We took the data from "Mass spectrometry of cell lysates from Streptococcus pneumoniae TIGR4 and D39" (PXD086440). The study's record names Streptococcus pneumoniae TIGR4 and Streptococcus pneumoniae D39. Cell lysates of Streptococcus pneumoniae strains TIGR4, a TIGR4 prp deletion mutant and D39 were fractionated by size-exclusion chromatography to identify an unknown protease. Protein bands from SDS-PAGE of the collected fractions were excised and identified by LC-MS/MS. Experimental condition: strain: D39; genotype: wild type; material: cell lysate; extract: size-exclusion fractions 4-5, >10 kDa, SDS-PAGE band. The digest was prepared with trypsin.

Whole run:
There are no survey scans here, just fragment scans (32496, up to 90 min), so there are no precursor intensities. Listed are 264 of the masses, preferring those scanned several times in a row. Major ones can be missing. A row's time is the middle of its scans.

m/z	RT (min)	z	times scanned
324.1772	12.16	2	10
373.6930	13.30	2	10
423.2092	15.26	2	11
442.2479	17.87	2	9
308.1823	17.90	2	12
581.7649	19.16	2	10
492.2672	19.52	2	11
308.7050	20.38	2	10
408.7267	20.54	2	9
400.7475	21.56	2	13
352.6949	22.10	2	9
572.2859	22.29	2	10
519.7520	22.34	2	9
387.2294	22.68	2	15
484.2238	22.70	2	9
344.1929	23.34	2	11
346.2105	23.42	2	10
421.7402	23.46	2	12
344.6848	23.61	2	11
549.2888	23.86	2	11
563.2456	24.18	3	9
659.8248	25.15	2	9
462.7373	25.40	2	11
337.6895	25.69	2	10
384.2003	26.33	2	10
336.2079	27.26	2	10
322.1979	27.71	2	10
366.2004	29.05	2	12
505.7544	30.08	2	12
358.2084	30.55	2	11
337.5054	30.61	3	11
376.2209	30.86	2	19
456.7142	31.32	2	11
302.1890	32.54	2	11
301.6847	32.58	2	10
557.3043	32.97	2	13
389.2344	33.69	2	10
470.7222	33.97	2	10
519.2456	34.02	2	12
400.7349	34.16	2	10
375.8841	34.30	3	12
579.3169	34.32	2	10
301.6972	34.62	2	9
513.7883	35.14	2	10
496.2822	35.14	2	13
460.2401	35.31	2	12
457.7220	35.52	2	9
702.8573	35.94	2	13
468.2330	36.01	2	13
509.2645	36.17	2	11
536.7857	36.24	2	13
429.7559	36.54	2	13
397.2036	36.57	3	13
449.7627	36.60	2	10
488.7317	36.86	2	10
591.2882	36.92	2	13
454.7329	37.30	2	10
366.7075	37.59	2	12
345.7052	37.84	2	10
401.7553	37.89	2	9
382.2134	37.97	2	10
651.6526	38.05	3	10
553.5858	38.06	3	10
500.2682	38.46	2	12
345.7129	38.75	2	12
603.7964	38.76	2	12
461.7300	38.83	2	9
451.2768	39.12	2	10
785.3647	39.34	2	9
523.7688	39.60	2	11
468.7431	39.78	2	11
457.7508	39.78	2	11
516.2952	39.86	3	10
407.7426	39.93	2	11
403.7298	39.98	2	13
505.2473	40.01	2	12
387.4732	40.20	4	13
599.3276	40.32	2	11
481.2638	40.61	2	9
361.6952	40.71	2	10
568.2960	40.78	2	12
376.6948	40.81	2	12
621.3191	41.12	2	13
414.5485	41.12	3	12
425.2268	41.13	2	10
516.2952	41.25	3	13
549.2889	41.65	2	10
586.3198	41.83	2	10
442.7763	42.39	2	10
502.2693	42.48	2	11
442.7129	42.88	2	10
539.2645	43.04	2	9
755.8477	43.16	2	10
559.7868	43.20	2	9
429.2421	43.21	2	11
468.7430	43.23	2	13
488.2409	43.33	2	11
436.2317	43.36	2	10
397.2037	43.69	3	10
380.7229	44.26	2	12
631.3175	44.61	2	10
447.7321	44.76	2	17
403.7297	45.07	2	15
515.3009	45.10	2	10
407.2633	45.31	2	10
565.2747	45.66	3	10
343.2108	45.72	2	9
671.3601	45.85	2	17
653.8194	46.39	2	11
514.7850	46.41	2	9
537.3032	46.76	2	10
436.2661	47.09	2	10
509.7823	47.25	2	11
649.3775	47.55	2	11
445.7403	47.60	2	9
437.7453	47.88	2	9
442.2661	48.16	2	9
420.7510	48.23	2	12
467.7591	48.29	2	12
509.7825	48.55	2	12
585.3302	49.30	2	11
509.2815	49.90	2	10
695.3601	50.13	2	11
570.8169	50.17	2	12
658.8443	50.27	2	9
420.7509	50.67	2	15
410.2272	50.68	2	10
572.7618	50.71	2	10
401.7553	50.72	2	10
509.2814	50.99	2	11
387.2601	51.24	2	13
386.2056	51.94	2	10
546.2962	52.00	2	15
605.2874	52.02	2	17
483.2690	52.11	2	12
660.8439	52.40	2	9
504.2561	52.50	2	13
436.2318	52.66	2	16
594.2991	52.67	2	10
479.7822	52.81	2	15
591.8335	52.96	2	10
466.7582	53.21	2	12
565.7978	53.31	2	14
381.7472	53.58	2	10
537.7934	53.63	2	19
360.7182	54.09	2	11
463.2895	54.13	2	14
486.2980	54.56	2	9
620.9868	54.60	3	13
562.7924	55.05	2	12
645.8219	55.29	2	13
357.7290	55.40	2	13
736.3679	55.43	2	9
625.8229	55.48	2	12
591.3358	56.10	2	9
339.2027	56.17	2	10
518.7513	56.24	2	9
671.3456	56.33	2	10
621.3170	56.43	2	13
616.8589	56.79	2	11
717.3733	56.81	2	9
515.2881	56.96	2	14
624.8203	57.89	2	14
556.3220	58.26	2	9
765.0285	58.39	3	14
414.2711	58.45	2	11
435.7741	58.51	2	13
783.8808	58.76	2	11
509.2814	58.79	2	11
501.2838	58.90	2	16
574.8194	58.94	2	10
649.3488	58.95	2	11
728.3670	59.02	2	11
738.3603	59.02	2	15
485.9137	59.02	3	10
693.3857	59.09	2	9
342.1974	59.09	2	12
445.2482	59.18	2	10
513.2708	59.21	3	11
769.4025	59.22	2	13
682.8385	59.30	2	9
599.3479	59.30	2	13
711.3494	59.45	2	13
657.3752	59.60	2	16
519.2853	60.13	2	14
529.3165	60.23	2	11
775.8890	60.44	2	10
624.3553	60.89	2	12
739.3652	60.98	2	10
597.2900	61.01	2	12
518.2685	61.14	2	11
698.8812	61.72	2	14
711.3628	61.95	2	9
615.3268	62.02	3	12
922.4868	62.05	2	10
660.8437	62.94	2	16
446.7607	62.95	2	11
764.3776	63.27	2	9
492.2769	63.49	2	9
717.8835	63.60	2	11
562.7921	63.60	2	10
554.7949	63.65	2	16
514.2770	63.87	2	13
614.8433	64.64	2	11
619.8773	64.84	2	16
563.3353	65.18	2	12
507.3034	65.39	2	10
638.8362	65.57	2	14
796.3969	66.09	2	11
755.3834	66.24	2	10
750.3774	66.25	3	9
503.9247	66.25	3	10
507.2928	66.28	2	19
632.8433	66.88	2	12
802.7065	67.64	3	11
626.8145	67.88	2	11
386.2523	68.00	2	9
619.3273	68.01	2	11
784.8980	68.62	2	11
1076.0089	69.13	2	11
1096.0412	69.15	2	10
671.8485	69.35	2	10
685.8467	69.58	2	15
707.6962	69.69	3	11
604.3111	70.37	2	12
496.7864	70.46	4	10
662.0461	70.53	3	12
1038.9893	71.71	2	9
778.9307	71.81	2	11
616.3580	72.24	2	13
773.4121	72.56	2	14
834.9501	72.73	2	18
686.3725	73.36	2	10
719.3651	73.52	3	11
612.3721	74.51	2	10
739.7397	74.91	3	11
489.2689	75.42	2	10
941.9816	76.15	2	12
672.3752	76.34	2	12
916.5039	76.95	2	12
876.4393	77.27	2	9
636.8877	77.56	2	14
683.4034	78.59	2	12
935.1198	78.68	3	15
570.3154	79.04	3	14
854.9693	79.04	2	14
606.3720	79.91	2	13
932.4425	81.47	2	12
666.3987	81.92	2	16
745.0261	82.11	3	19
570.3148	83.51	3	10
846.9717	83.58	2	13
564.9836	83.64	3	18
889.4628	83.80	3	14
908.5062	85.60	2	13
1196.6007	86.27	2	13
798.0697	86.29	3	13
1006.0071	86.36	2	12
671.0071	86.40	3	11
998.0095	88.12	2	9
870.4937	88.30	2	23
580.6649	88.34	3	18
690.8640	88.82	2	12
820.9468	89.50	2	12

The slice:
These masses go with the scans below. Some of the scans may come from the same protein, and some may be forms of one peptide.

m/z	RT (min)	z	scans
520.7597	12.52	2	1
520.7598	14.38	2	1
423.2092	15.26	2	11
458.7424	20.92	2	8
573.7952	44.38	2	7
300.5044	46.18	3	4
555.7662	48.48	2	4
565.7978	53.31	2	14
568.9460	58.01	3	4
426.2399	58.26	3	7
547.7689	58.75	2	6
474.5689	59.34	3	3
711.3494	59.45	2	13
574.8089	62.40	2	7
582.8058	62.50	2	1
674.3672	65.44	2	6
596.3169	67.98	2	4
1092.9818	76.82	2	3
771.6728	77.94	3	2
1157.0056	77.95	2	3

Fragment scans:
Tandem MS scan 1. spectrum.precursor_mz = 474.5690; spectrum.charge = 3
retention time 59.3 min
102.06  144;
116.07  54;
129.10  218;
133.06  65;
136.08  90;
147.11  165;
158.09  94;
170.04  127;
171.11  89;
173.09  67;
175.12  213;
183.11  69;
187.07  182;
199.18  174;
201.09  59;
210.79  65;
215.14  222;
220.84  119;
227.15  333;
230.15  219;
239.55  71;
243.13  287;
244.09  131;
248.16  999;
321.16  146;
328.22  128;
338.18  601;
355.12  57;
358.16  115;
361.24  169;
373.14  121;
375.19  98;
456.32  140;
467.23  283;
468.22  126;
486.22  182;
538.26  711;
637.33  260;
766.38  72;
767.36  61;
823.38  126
Interpreted peaks:
175.12 → y1 +R
338.18 → y2 +Y
467.23 → y3 +E
538.26 → y4 +A
637.33 → y5 +V
766.38 → y6 +E
823.38 → y7 +G
243.13 → b2 +IE
358.16 → b3 +D
486.22 → b4 +Q
158.09 → y1-NH3
321.16 → y2-NH3
767.36 → b7-H2O
215.14 → a2
171.11 → LG internal
187.07 → GE internal
201.09 → AE internal
244.09 → DQ internal
373.14 → EDQ internal
102.06 → immonium E
136.08 → immonium Y
Sequence: IEDQLGEVAEYR (confidence 0.99)

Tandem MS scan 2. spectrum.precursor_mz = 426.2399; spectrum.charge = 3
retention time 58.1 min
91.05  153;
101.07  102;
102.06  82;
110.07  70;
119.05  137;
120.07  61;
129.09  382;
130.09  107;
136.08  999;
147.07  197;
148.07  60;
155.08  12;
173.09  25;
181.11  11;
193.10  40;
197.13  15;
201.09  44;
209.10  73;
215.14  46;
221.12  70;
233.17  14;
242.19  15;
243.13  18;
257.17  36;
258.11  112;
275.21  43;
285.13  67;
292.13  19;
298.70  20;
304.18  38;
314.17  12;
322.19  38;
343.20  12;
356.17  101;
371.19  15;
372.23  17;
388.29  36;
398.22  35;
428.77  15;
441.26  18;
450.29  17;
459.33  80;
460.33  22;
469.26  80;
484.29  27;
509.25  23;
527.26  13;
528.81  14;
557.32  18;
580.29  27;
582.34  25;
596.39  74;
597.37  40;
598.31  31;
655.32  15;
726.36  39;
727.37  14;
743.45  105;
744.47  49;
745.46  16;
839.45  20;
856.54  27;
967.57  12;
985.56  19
Interpreted peaks:
275.21 → y2 +KK
388.29 → y3 +L
459.33 → y4 +A
596.39 → y5 +H
298.70 → y5++
743.45 → y6 +F
372.23 → y6++
856.54 → y7 +I
428.77 → y7++
528.81 → y9++ +AE
557.32 → y10++ +G
292.13 → b3 +YGA
967.57 → y8-H2O
484.29 → y8-H2O++
193.10 → a2
258.11 → GAE internal
314.17 → AEI internal
322.19 → HAL internal
356.17 → FHA internal
371.19 → GAEI internal
398.22 → IFH internal
469.26 → IFHA internal
527.26 → EIFH internal
102.06 → immonium E
110.07 → immonium H
136.08 → immonium Y
Sequence: YGAEIFHALKK (confidence 0.99)

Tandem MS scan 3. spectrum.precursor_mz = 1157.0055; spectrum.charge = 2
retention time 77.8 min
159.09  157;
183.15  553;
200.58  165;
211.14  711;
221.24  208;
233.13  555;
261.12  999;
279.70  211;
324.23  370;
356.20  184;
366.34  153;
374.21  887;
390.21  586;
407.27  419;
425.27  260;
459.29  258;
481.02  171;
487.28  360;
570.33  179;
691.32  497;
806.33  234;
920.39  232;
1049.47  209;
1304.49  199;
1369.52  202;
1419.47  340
Interpreted peaks:
390.21 → y3 +GWK
691.32 → y5 +WD
806.33 → y6 +D
920.39 → y7 +N
261.12 → b2 +YP
374.21 → b3 +I
487.28 → b4 +I
356.20 → b3-H2O
570.33 → b5-H2O
233.13 → a2
183.15 → PI-CO internal
211.14 → PI internal
324.23 → PII internal
425.27 → PIIT internal
Sequence: YPIITIEDGM[Oxidation]DENDWDGWK (confidence 0.90)

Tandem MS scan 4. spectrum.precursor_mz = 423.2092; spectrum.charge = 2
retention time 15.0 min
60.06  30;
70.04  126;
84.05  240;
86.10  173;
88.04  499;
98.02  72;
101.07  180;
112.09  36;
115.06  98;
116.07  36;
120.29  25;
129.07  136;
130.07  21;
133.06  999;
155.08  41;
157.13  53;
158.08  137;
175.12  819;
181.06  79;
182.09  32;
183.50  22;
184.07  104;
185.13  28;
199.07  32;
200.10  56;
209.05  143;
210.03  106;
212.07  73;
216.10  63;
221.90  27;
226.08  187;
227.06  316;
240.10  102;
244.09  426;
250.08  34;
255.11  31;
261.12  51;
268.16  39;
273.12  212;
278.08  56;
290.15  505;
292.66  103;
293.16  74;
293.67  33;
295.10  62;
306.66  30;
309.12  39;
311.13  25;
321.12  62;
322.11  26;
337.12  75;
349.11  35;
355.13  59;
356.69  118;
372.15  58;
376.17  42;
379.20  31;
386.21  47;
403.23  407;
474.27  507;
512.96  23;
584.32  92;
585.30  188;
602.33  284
Interpreted peaks:
175.12 → y1 +R
290.15 → y2 +D
403.23 → y3 +I
474.27 → y4 +A
602.33 → y5 +Q
244.09 → b2 +DQ
372.15 → b3 +Q
273.12 → y2-NH3
386.21 → y3-NH3
584.32 → y5-H2O
585.30 → y5-NH3
292.66 → y5-H2O++
293.16 → y5-NH3++
356.69 → y6-H2O++
226.08 → b2-H2O
227.06 → b2-NH3
355.13 → b3-NH3
88.04 → a1
216.10 → a2
157.13 → AI-CO internal
185.13 → AI internal
200.10 → QA internal
86.10 → immonium L/I
101.07 → immonium Q
112.09 → immonium R-NH3
Sequence: DQQAIDR (confidence 0.98)

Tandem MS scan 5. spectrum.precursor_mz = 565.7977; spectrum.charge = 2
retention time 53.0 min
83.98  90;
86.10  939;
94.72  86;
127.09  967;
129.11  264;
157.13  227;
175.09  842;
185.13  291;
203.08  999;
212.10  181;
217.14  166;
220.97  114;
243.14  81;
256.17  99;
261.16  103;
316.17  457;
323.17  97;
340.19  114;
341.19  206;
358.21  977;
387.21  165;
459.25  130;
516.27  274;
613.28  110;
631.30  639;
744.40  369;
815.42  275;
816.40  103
Interpreted peaks:
261.16 → y2 +NK
358.21 → y3 +P
459.25 → y4 +T
516.27 → y5 +G
631.30 → y6 +D
744.40 → y7 +L
815.42 → y8 +A
203.08 → b2 +AM
316.17 → b3 +I
387.21 → b4 +A
340.19 → y3-H2O
341.19 → y3-NH3
175.09 → a2
157.13 → IA-CO internal
185.13 → IA internal
212.10 → PN internal
86.10 → immonium L/I
Sequence: AMIALDGTPNK (confidence 0.99)

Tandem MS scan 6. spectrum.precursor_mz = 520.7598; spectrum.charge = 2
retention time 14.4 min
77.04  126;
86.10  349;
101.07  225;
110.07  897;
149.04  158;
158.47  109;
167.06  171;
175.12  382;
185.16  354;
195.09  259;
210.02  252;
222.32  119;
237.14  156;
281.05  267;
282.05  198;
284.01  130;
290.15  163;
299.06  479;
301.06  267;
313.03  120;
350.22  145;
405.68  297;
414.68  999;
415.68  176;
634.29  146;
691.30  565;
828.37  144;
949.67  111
Interpreted peaks:
175.12 → y1 +R
290.15 → y2 +D
634.29 → y5 +SQE
691.30 → y6 +G
828.37 → y7 +H
414.68 → y7++
350.22 → b3 +IVH
405.68 → y7-H2O++
185.16 → a2
195.09 → HG internal
237.14 → VH internal
86.10 → immonium L/I
101.07 → immonium Q
110.07 → immonium H
Sequence: IVHGSQEDR (confidence 0.99)

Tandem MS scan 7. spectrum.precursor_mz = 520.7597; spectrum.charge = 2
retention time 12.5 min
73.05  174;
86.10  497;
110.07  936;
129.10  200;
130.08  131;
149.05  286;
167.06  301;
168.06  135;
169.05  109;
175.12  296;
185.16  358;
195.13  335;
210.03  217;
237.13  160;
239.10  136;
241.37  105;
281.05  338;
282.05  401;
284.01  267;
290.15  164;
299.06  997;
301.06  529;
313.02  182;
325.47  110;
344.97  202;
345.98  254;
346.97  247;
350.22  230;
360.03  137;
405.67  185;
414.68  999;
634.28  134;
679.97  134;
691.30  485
The same precursor as scan 6, but 2 min earlier. Shared peaks include that scan's b3, y1, y2, y5, y6 and y7++.
Interpreted peaks:
175.12 → y1 +R
290.15 → y2 +D
634.28 → y5 +SQE
691.30 → y6 +G
414.68 → y7++ +H
350.22 → b3 +IVH
405.67 → y7-H2O++
185.16 → a2
237.13 → VH internal
86.10 → immonium L/I
110.07 → immonium H
Sequence: IVHGSQEDR (confidence 0.99)

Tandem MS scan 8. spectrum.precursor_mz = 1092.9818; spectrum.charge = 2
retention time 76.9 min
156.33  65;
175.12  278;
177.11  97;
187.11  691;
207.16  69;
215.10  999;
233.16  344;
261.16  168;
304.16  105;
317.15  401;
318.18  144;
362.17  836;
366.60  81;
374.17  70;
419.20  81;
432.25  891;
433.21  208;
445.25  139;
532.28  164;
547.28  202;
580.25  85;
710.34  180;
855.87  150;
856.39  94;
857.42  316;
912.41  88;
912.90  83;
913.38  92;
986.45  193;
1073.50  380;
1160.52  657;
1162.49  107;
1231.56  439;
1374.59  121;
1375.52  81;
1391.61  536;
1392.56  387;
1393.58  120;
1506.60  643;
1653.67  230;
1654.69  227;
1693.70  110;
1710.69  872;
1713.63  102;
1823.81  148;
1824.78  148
Interpreted peaks:
175.12 → y1 +R
304.16 → y2 +E
432.25 → y3 +K
547.28 → y4 +D
710.34 → y5 +Y
857.42 → y6 +F
986.45 → y7 +E
1073.50 → y8 +S
1160.52 → y9 +S
1231.56 → y10 +A
1391.61 → y11 +C[Carbamidomethyl]
1506.60 → y12 +D
1653.67 → y13 +F
1710.69 → y14 +G
1823.81 → y15 +L
912.41 → y15++
215.10 → b2 +DV
362.17 → b3 +F
532.28 → b5 +LG
1693.70 → y14-NH3
187.11 → a2
233.16 → FL-CO internal
261.16 → FL internal
433.21 → LGFD internal
Sequence: DVFLGFDC[Carbamidomethyl]ASSEFYDKER (confidence 0.50); alternatively DVFIGFDC[Carbamidomethyl]ASSEFYDKER (confidence 0.50)

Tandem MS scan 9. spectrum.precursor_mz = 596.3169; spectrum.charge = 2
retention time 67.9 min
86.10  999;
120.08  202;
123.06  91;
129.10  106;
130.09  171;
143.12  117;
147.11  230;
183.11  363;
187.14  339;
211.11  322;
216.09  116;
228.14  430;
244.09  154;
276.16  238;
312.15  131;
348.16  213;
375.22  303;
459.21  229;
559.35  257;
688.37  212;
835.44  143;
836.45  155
Interpreted peaks:
147.11 → y1 +K
276.16 → y2 +E
375.22 → y3 +V
559.35 → y5 +AL
228.14 → b2 +LN
129.10 → y1-H2O
130.09 → y1-NH3
211.11 → b2-NH3
244.09 → NE internal
86.10 → immonium L/I
120.08 → immonium F
Sequence: LNEFEALVEK (confidence 0.99)

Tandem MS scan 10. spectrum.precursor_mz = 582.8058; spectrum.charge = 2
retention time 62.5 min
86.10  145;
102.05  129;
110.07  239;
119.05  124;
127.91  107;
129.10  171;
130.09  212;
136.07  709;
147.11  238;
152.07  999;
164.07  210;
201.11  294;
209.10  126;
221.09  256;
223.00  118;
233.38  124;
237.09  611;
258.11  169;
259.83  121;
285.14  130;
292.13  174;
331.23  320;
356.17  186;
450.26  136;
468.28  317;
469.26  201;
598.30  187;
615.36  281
Interpreted peaks:
147.11 → y1 +K
331.23 → y3 +AL
468.28 → y4 +H
615.36 → y5 +F
221.09 → b2 +YG
129.10 → y1-H2O
130.09 → y1-NH3
86.10 → immonium L/I
102.05 → immonium E
110.07 → immonium H
136.07 → immonium Y
Sequence: YGSEIFHALK (confidence 0.99)

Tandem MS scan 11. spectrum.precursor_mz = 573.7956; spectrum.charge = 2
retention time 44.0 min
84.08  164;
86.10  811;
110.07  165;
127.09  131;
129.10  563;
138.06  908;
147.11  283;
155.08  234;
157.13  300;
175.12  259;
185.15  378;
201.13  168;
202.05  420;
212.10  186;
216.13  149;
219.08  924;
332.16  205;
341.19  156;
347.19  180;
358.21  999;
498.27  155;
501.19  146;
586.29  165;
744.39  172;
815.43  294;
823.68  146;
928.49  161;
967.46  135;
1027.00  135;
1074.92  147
Relative to scan 5, the neutral mass is about 16.00 Da heavier. Shared peaks include scan 5's y3, y7 and y8. Moved by the same mass: scan 5's b2 to 219.08, b3 to 332.16.
Interpreted peaks:
147.11 → y1 +K
358.21 → y3 +PN
744.39 → y7
815.43 → y8 +A
219.08 → b2 +AM[Oxidation]
332.16 → b3 +I
129.10 → y1-H2O
341.19 → y3-NH3
155.08 → b2-CH4SO
498.27 → b5-H2O
212.10 → PN internal
84.08 → immonium K-NH3
86.10 → immonium L/I
Sequence: AM[Oxidation]IALDGTPNK (confidence 0.99)

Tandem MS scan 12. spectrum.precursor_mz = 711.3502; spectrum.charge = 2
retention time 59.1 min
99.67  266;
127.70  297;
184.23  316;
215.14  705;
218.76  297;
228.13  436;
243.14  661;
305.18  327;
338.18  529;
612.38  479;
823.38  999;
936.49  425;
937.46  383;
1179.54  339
Same neutral mass as scan 1, in a different charge state and at about the same time. Shared peaks include that scan's b2, y2 and y7.
Interpreted peaks:
338.18 → y2 +YR
823.38 → y7
936.49 → y8 +L
243.14 → b2 +IE
937.46 → b9-H2O
215.14 → a2
Sequence: IEDQLGEVAEYR (confidence 0.90)

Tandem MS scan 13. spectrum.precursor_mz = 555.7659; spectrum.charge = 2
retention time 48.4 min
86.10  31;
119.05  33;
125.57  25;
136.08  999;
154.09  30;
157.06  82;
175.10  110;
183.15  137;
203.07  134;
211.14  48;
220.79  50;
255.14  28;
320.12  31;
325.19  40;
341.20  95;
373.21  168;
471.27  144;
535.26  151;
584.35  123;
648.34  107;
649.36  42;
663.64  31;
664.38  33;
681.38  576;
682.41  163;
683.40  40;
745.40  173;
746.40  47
Interpreted peaks:
535.26 → y4
648.34 → y5 +L
745.40 → y6 +P
373.21 → y6++
203.07 → b2 +SD
471.27 → y4-CH4SO
584.35 → y5-CH4SO
341.20 → y6-CH4SO++
183.15 → PL-CO internal
211.14 → PL internal
325.19 → PLN internal
86.10 → immonium L/I
136.08 → immonium Y
Sequence: SDYPLNVM[Oxidation]R (confidence 0.99)

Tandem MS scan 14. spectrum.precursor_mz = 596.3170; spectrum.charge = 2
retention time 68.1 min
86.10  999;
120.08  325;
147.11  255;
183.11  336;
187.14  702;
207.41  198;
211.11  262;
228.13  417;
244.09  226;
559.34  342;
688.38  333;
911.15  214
Same precursor as scan 9 and at about the same time. Shared peaks include that scan's b2, y1 and y5.
Interpreted peaks:
147.11 → y1 +K
559.34 → y5
688.38 → y6 +E
228.13 → b2 +LN
211.11 → b2-NH3
86.10 → immonium L/I
120.08 → immonium F
Sequence: LNEFEALVEK (confidence 0.90)

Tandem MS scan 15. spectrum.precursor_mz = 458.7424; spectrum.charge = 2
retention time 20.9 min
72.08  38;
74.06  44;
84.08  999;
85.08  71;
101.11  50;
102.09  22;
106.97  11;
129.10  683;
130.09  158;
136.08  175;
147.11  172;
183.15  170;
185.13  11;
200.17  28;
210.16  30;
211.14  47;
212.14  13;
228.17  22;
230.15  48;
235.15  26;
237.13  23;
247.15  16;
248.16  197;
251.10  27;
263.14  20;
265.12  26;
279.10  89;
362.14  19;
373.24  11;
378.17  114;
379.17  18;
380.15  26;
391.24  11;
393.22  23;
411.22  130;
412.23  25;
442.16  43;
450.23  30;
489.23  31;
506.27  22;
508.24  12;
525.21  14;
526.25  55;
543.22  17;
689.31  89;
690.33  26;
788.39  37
Interpreted peaks:
147.11 → y1 +K
248.16 → y2 +T
411.22 → y3 +Y
526.25 → y4 +D
689.31 → y5 +Y
788.39 → y6 +V
228.17 → b2 +KV
391.24 → b3 +Y
506.27 → b4 +D
129.10 → y1-H2O
230.15 → y2-H2O
393.22 → y3-H2O
508.24 → y4-H2O
210.16 → b2-H2O
211.14 → b2-NH3
489.23 → b4-NH3
101.11 → a1
200.17 → a2
450.23 → prec-NH3++
362.14 → DYT-H2O internal
380.15 → DYT internal
72.08 → immonium V
74.06 → immonium T
84.08 → immonium K-NH3
136.08 → immonium Y
Sequence: KVYDYTK (confidence 0.99)

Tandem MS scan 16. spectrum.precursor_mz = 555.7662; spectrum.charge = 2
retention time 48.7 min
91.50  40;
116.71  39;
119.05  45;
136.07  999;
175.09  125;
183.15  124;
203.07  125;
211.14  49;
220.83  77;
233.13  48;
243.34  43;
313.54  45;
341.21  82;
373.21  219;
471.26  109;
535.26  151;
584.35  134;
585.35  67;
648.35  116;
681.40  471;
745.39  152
Same precursor as scan 13 and at about the same time. The peaks in common include that scan's b2, y4, y5, y6 and y6++.
Interpreted peaks:
535.26 → y4
648.35 → y5 +L
745.39 → y6 +P
373.21 → y6++
203.07 → b2 +SD
471.26 → y4-CH4SO
584.35 → y5-CH4SO
681.40 → y6-CH4SO
183.15 → PL-CO internal
211.14 → PL internal
136.07 → immonium Y
Sequence: SDYPLNVM[Oxidation]R (confidence 0.99)

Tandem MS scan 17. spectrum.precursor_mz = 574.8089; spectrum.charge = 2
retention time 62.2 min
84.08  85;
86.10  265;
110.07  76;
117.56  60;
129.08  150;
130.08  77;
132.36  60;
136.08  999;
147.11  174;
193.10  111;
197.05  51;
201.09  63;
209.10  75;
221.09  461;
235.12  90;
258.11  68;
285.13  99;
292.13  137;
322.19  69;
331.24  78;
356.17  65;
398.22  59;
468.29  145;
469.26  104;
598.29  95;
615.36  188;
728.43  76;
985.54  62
Compared with scan 2, the neutral mass is about 128.09 Da lighter. Recurring here: scan 2's b3. Shifted by that mass: that scan's y2 to 147.11 (y1 here), y4 to 331.24 (y3 here), y5 to 468.29 (y4 here), y6 to 615.36 (y5 here), y7 to 728.43 (y6 here).
Interpreted peaks:
147.11 → y1 +K
331.24 → y3 +AL
468.29 → y4 +H
615.36 → y5 +F
728.43 → y6 +I
985.54 → y9 +GAE
221.09 → b2 +YG
292.13 → b3 +A
130.08 → y1-NH3
193.10 → a2
201.09 → AE internal
209.10 → HA internal
258.11 → GAE internal
285.13 → FH internal
322.19 → HAL internal
356.17 → FHA internal
398.22 → IFH internal
84.08 → immonium K-NH3
86.10 → immonium L/I
110.07 → immonium H
136.08 → immonium Y
Sequence: YGAEIFHALK (confidence 0.99)

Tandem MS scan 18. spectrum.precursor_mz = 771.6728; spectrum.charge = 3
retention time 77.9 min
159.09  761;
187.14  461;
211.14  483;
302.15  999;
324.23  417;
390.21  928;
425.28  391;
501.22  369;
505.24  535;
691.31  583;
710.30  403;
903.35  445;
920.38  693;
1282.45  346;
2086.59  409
The same neutral mass as scan 3, at another charge and at about the same time. Recurring here: scan 3's y3, y5 and y7.
Interpreted peaks:
390.21 → y3 +GWK
505.24 → y4 +D
691.31 → y5 +W
920.38 → y7 +ND
903.35 → y7-NH3
211.14 → PI internal
324.23 → PII internal
159.09 → immonium W
Sequence: YPIITIEDGM[Oxidation]DENDWDGWK (confidence 0.60); alternatively anything else (confidence 0.40)

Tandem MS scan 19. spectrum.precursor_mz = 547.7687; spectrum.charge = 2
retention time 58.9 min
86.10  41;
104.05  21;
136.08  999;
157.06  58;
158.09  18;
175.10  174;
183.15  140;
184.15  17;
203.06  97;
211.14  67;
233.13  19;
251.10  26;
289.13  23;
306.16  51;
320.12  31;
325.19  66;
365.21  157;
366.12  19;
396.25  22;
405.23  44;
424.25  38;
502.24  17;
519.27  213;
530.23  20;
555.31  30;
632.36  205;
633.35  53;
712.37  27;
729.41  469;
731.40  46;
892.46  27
Against scan 13, the neutral mass is about 15.99 Da lighter. Shared peaks include scan 13's b2. Shifted by that mass, divided by the ion's charge: scan 13's y4 to 519.27, y5 to 632.36, y6 to 729.41, y6++ to 365.21.
Interpreted peaks:
306.16 → y2 +MR
405.23 → y3 +V
519.27 → y4 +N
632.36 → y5 +L
729.41 → y6 +P
365.21 → y6++
892.46 → y7 +Y
203.06 → b2 +SD
158.09 → y1-NH3
289.13 → y2-NH3
502.24 → y4-NH3
712.37 → y6-NH3
183.15 → PL-CO internal
211.14 → PL internal
325.19 → PLN internal
424.25 → PLNV internal
86.10 → immonium L/I
104.05 → immonium M
136.08 → immonium Y
Sequence: SDYPLNVMR (confidence 0.99)

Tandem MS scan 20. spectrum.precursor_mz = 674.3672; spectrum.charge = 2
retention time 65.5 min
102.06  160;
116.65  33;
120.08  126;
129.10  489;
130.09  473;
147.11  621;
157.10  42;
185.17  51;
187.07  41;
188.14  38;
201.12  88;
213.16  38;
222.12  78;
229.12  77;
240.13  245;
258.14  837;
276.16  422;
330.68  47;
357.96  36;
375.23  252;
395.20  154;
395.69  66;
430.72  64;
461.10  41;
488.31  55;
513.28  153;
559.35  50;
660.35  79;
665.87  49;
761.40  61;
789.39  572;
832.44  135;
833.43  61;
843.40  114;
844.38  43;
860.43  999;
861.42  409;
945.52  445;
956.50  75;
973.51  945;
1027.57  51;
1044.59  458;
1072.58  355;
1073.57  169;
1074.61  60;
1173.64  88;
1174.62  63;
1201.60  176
Compared with scan 9, this peptide measures about 156.10 Da heavier. The peaks in common include that scan's y1, y2, y3 and y5.
Interpreted peaks:
147.11 → y1 +K
276.16 → y2 +E
375.23 → y3 +V
488.31 → y4 +L
559.35 → y5 +A
513.28 → b4
660.35 → b5 +F
789.39 → b6 +E
395.20 → b6++
860.43 → b7 +A
430.72 → b7++
973.51 → b8 +L
1072.58 → b9 +V
1201.60 → b10 +E
129.10 → y1-H2O
258.14 → y2-H2O
1174.62 → y10-NH3
843.40 → b7-NH3
956.50 → b8-NH3
945.52 → a8
1044.59 → a9
185.17 → LV-CO internal
201.12 → VE-CO internal
213.16 → LV internal
229.12 → VE internal
102.06 → immonium E
120.08 → immonium F
Sequence: RLNEFEALVEK (confidence 0.99)

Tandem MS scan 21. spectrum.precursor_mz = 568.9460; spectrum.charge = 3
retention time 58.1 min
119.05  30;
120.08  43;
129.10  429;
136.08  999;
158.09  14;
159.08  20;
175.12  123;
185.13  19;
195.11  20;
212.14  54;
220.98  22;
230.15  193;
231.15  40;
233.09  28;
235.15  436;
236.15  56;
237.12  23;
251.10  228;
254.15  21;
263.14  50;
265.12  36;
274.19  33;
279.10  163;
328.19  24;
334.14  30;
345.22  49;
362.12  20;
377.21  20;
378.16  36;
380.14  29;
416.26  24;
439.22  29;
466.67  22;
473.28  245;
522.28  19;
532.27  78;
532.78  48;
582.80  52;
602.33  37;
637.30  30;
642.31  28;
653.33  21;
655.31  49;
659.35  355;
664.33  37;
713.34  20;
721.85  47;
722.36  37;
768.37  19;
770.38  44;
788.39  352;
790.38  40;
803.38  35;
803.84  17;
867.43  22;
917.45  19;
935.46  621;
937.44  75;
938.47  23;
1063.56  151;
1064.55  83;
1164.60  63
Interpreted peaks:
175.12 → y1 +R
274.19 → y2 +V
345.22 → y3 +A
416.26 → y4 +A
473.28 → y5 +G
602.33 → y6 +E
659.35 → y7 +G
788.39 → y8 +E
935.46 → y9 +F
1063.56 → y10 +K
532.27 → y10++
1164.60 → y11 +T
582.80 → y11++
664.33 → y12++ +Y
721.85 → y13++ +D
803.38 → y14++ +Y
263.14 → b2 +VY
378.16 → b3 +D
770.38 → b6 +YTK
917.45 → b7 +F
158.09 → y1-NH3
328.19 → y3-NH3
713.34 → y13-NH3++
235.15 → a2
212.14 → TK-H2O internal
230.15 → TK internal
237.12 → YT-CO internal
251.10 → YD-CO internal
265.12 → YT internal
279.10 → YD internal
334.14 → FEG internal
380.14 → DYT internal
120.08 → immonium F
136.08 → immonium Y
Sequence: VYDYTKFEGEGAAVR (confidence 0.99)

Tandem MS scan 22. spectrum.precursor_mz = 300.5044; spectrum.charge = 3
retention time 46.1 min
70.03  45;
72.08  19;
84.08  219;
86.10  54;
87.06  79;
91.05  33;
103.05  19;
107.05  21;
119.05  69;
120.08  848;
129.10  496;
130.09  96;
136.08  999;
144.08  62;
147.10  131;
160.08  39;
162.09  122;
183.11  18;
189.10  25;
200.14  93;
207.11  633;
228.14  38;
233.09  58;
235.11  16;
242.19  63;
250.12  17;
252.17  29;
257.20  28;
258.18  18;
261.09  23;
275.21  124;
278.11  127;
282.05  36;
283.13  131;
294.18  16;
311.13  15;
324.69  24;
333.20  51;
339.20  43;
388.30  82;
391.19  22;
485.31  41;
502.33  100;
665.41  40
Interpreted peaks:
275.21 → y2 +KK
388.30 → y3 +L
502.33 → y4 +N
665.41 → y5 +Y
333.20 → y5++
235.11 → b2 +SF
129.10 → y1-H2O
257.20 → y2-H2O
258.18 → y2-NH3
485.31 → y4-NH3
324.69 → y5-NH3++
207.11 → a2
200.14 → NL-CO internal
228.14 → NL internal
242.19 → LK internal
250.12 → YN-CO internal
278.11 → YN internal
84.08 → immonium K-NH3
86.10 → immonium L/I
87.06 → immonium N
120.08 → immonium F
136.08 → immonium Y
Sequence: SFYNLKK (confidence 0.99)

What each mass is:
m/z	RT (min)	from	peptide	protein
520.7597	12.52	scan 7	IVHGSQEDR	pepF
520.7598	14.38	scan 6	IVHGSQEDR	pepF
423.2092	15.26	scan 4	DQQAIDR	eno
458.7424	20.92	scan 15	KVYDYTK	eno
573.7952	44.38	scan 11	AM[Oxidation]IALDGTPNK	eno
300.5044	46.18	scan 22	SFYNLKK	eno
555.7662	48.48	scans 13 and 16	SDYPLNVM[Oxidation]R	pepF
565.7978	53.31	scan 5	AMIALDGTPNK	eno
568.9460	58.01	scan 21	VYDYTKFEGEGAAVR	eno
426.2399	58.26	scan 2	YGAEIFHALKK	eno
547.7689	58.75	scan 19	SDYPLNVMR	pepF
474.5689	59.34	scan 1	IEDQLGEVAEYR	eno
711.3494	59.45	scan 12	IEDQLGEVAEYR	eno
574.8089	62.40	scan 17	YGAEIFHALK	eno
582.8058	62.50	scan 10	YGSEIFHALK	a variant or close relative of eno
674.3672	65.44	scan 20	RLNEFEALVEK	pepF
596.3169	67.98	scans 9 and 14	LNEFEALVEK	pepF
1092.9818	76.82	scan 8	DVFLGFDC[Carbamidomethyl]ASSEFYDKER (I or L uncertain)	eno
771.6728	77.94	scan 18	YPIITIEDGM[Oxidation]DENDWDGWK (uncertain)	eno, if the peptide is right
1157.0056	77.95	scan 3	YPIITIEDGM[Oxidation]DENDWDGWK	eno

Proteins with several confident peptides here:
- Scans 1, 2, 3, 4, 5, 8, 10, 11, 12, 15, 17, 21 and 22: 11 peptides of Enolase (eno, Q04KG2) or of its close relatives. Scan 18 may belong here too.
- Scans 6, 7, 9, 13, 14, 16, 19 and 20: 4 peptides of Oligoendopeptidase F (pepF, A0A0H2ZL72). These scans cover residues 536-544, 556-564 and 586-596 of its 600 residues.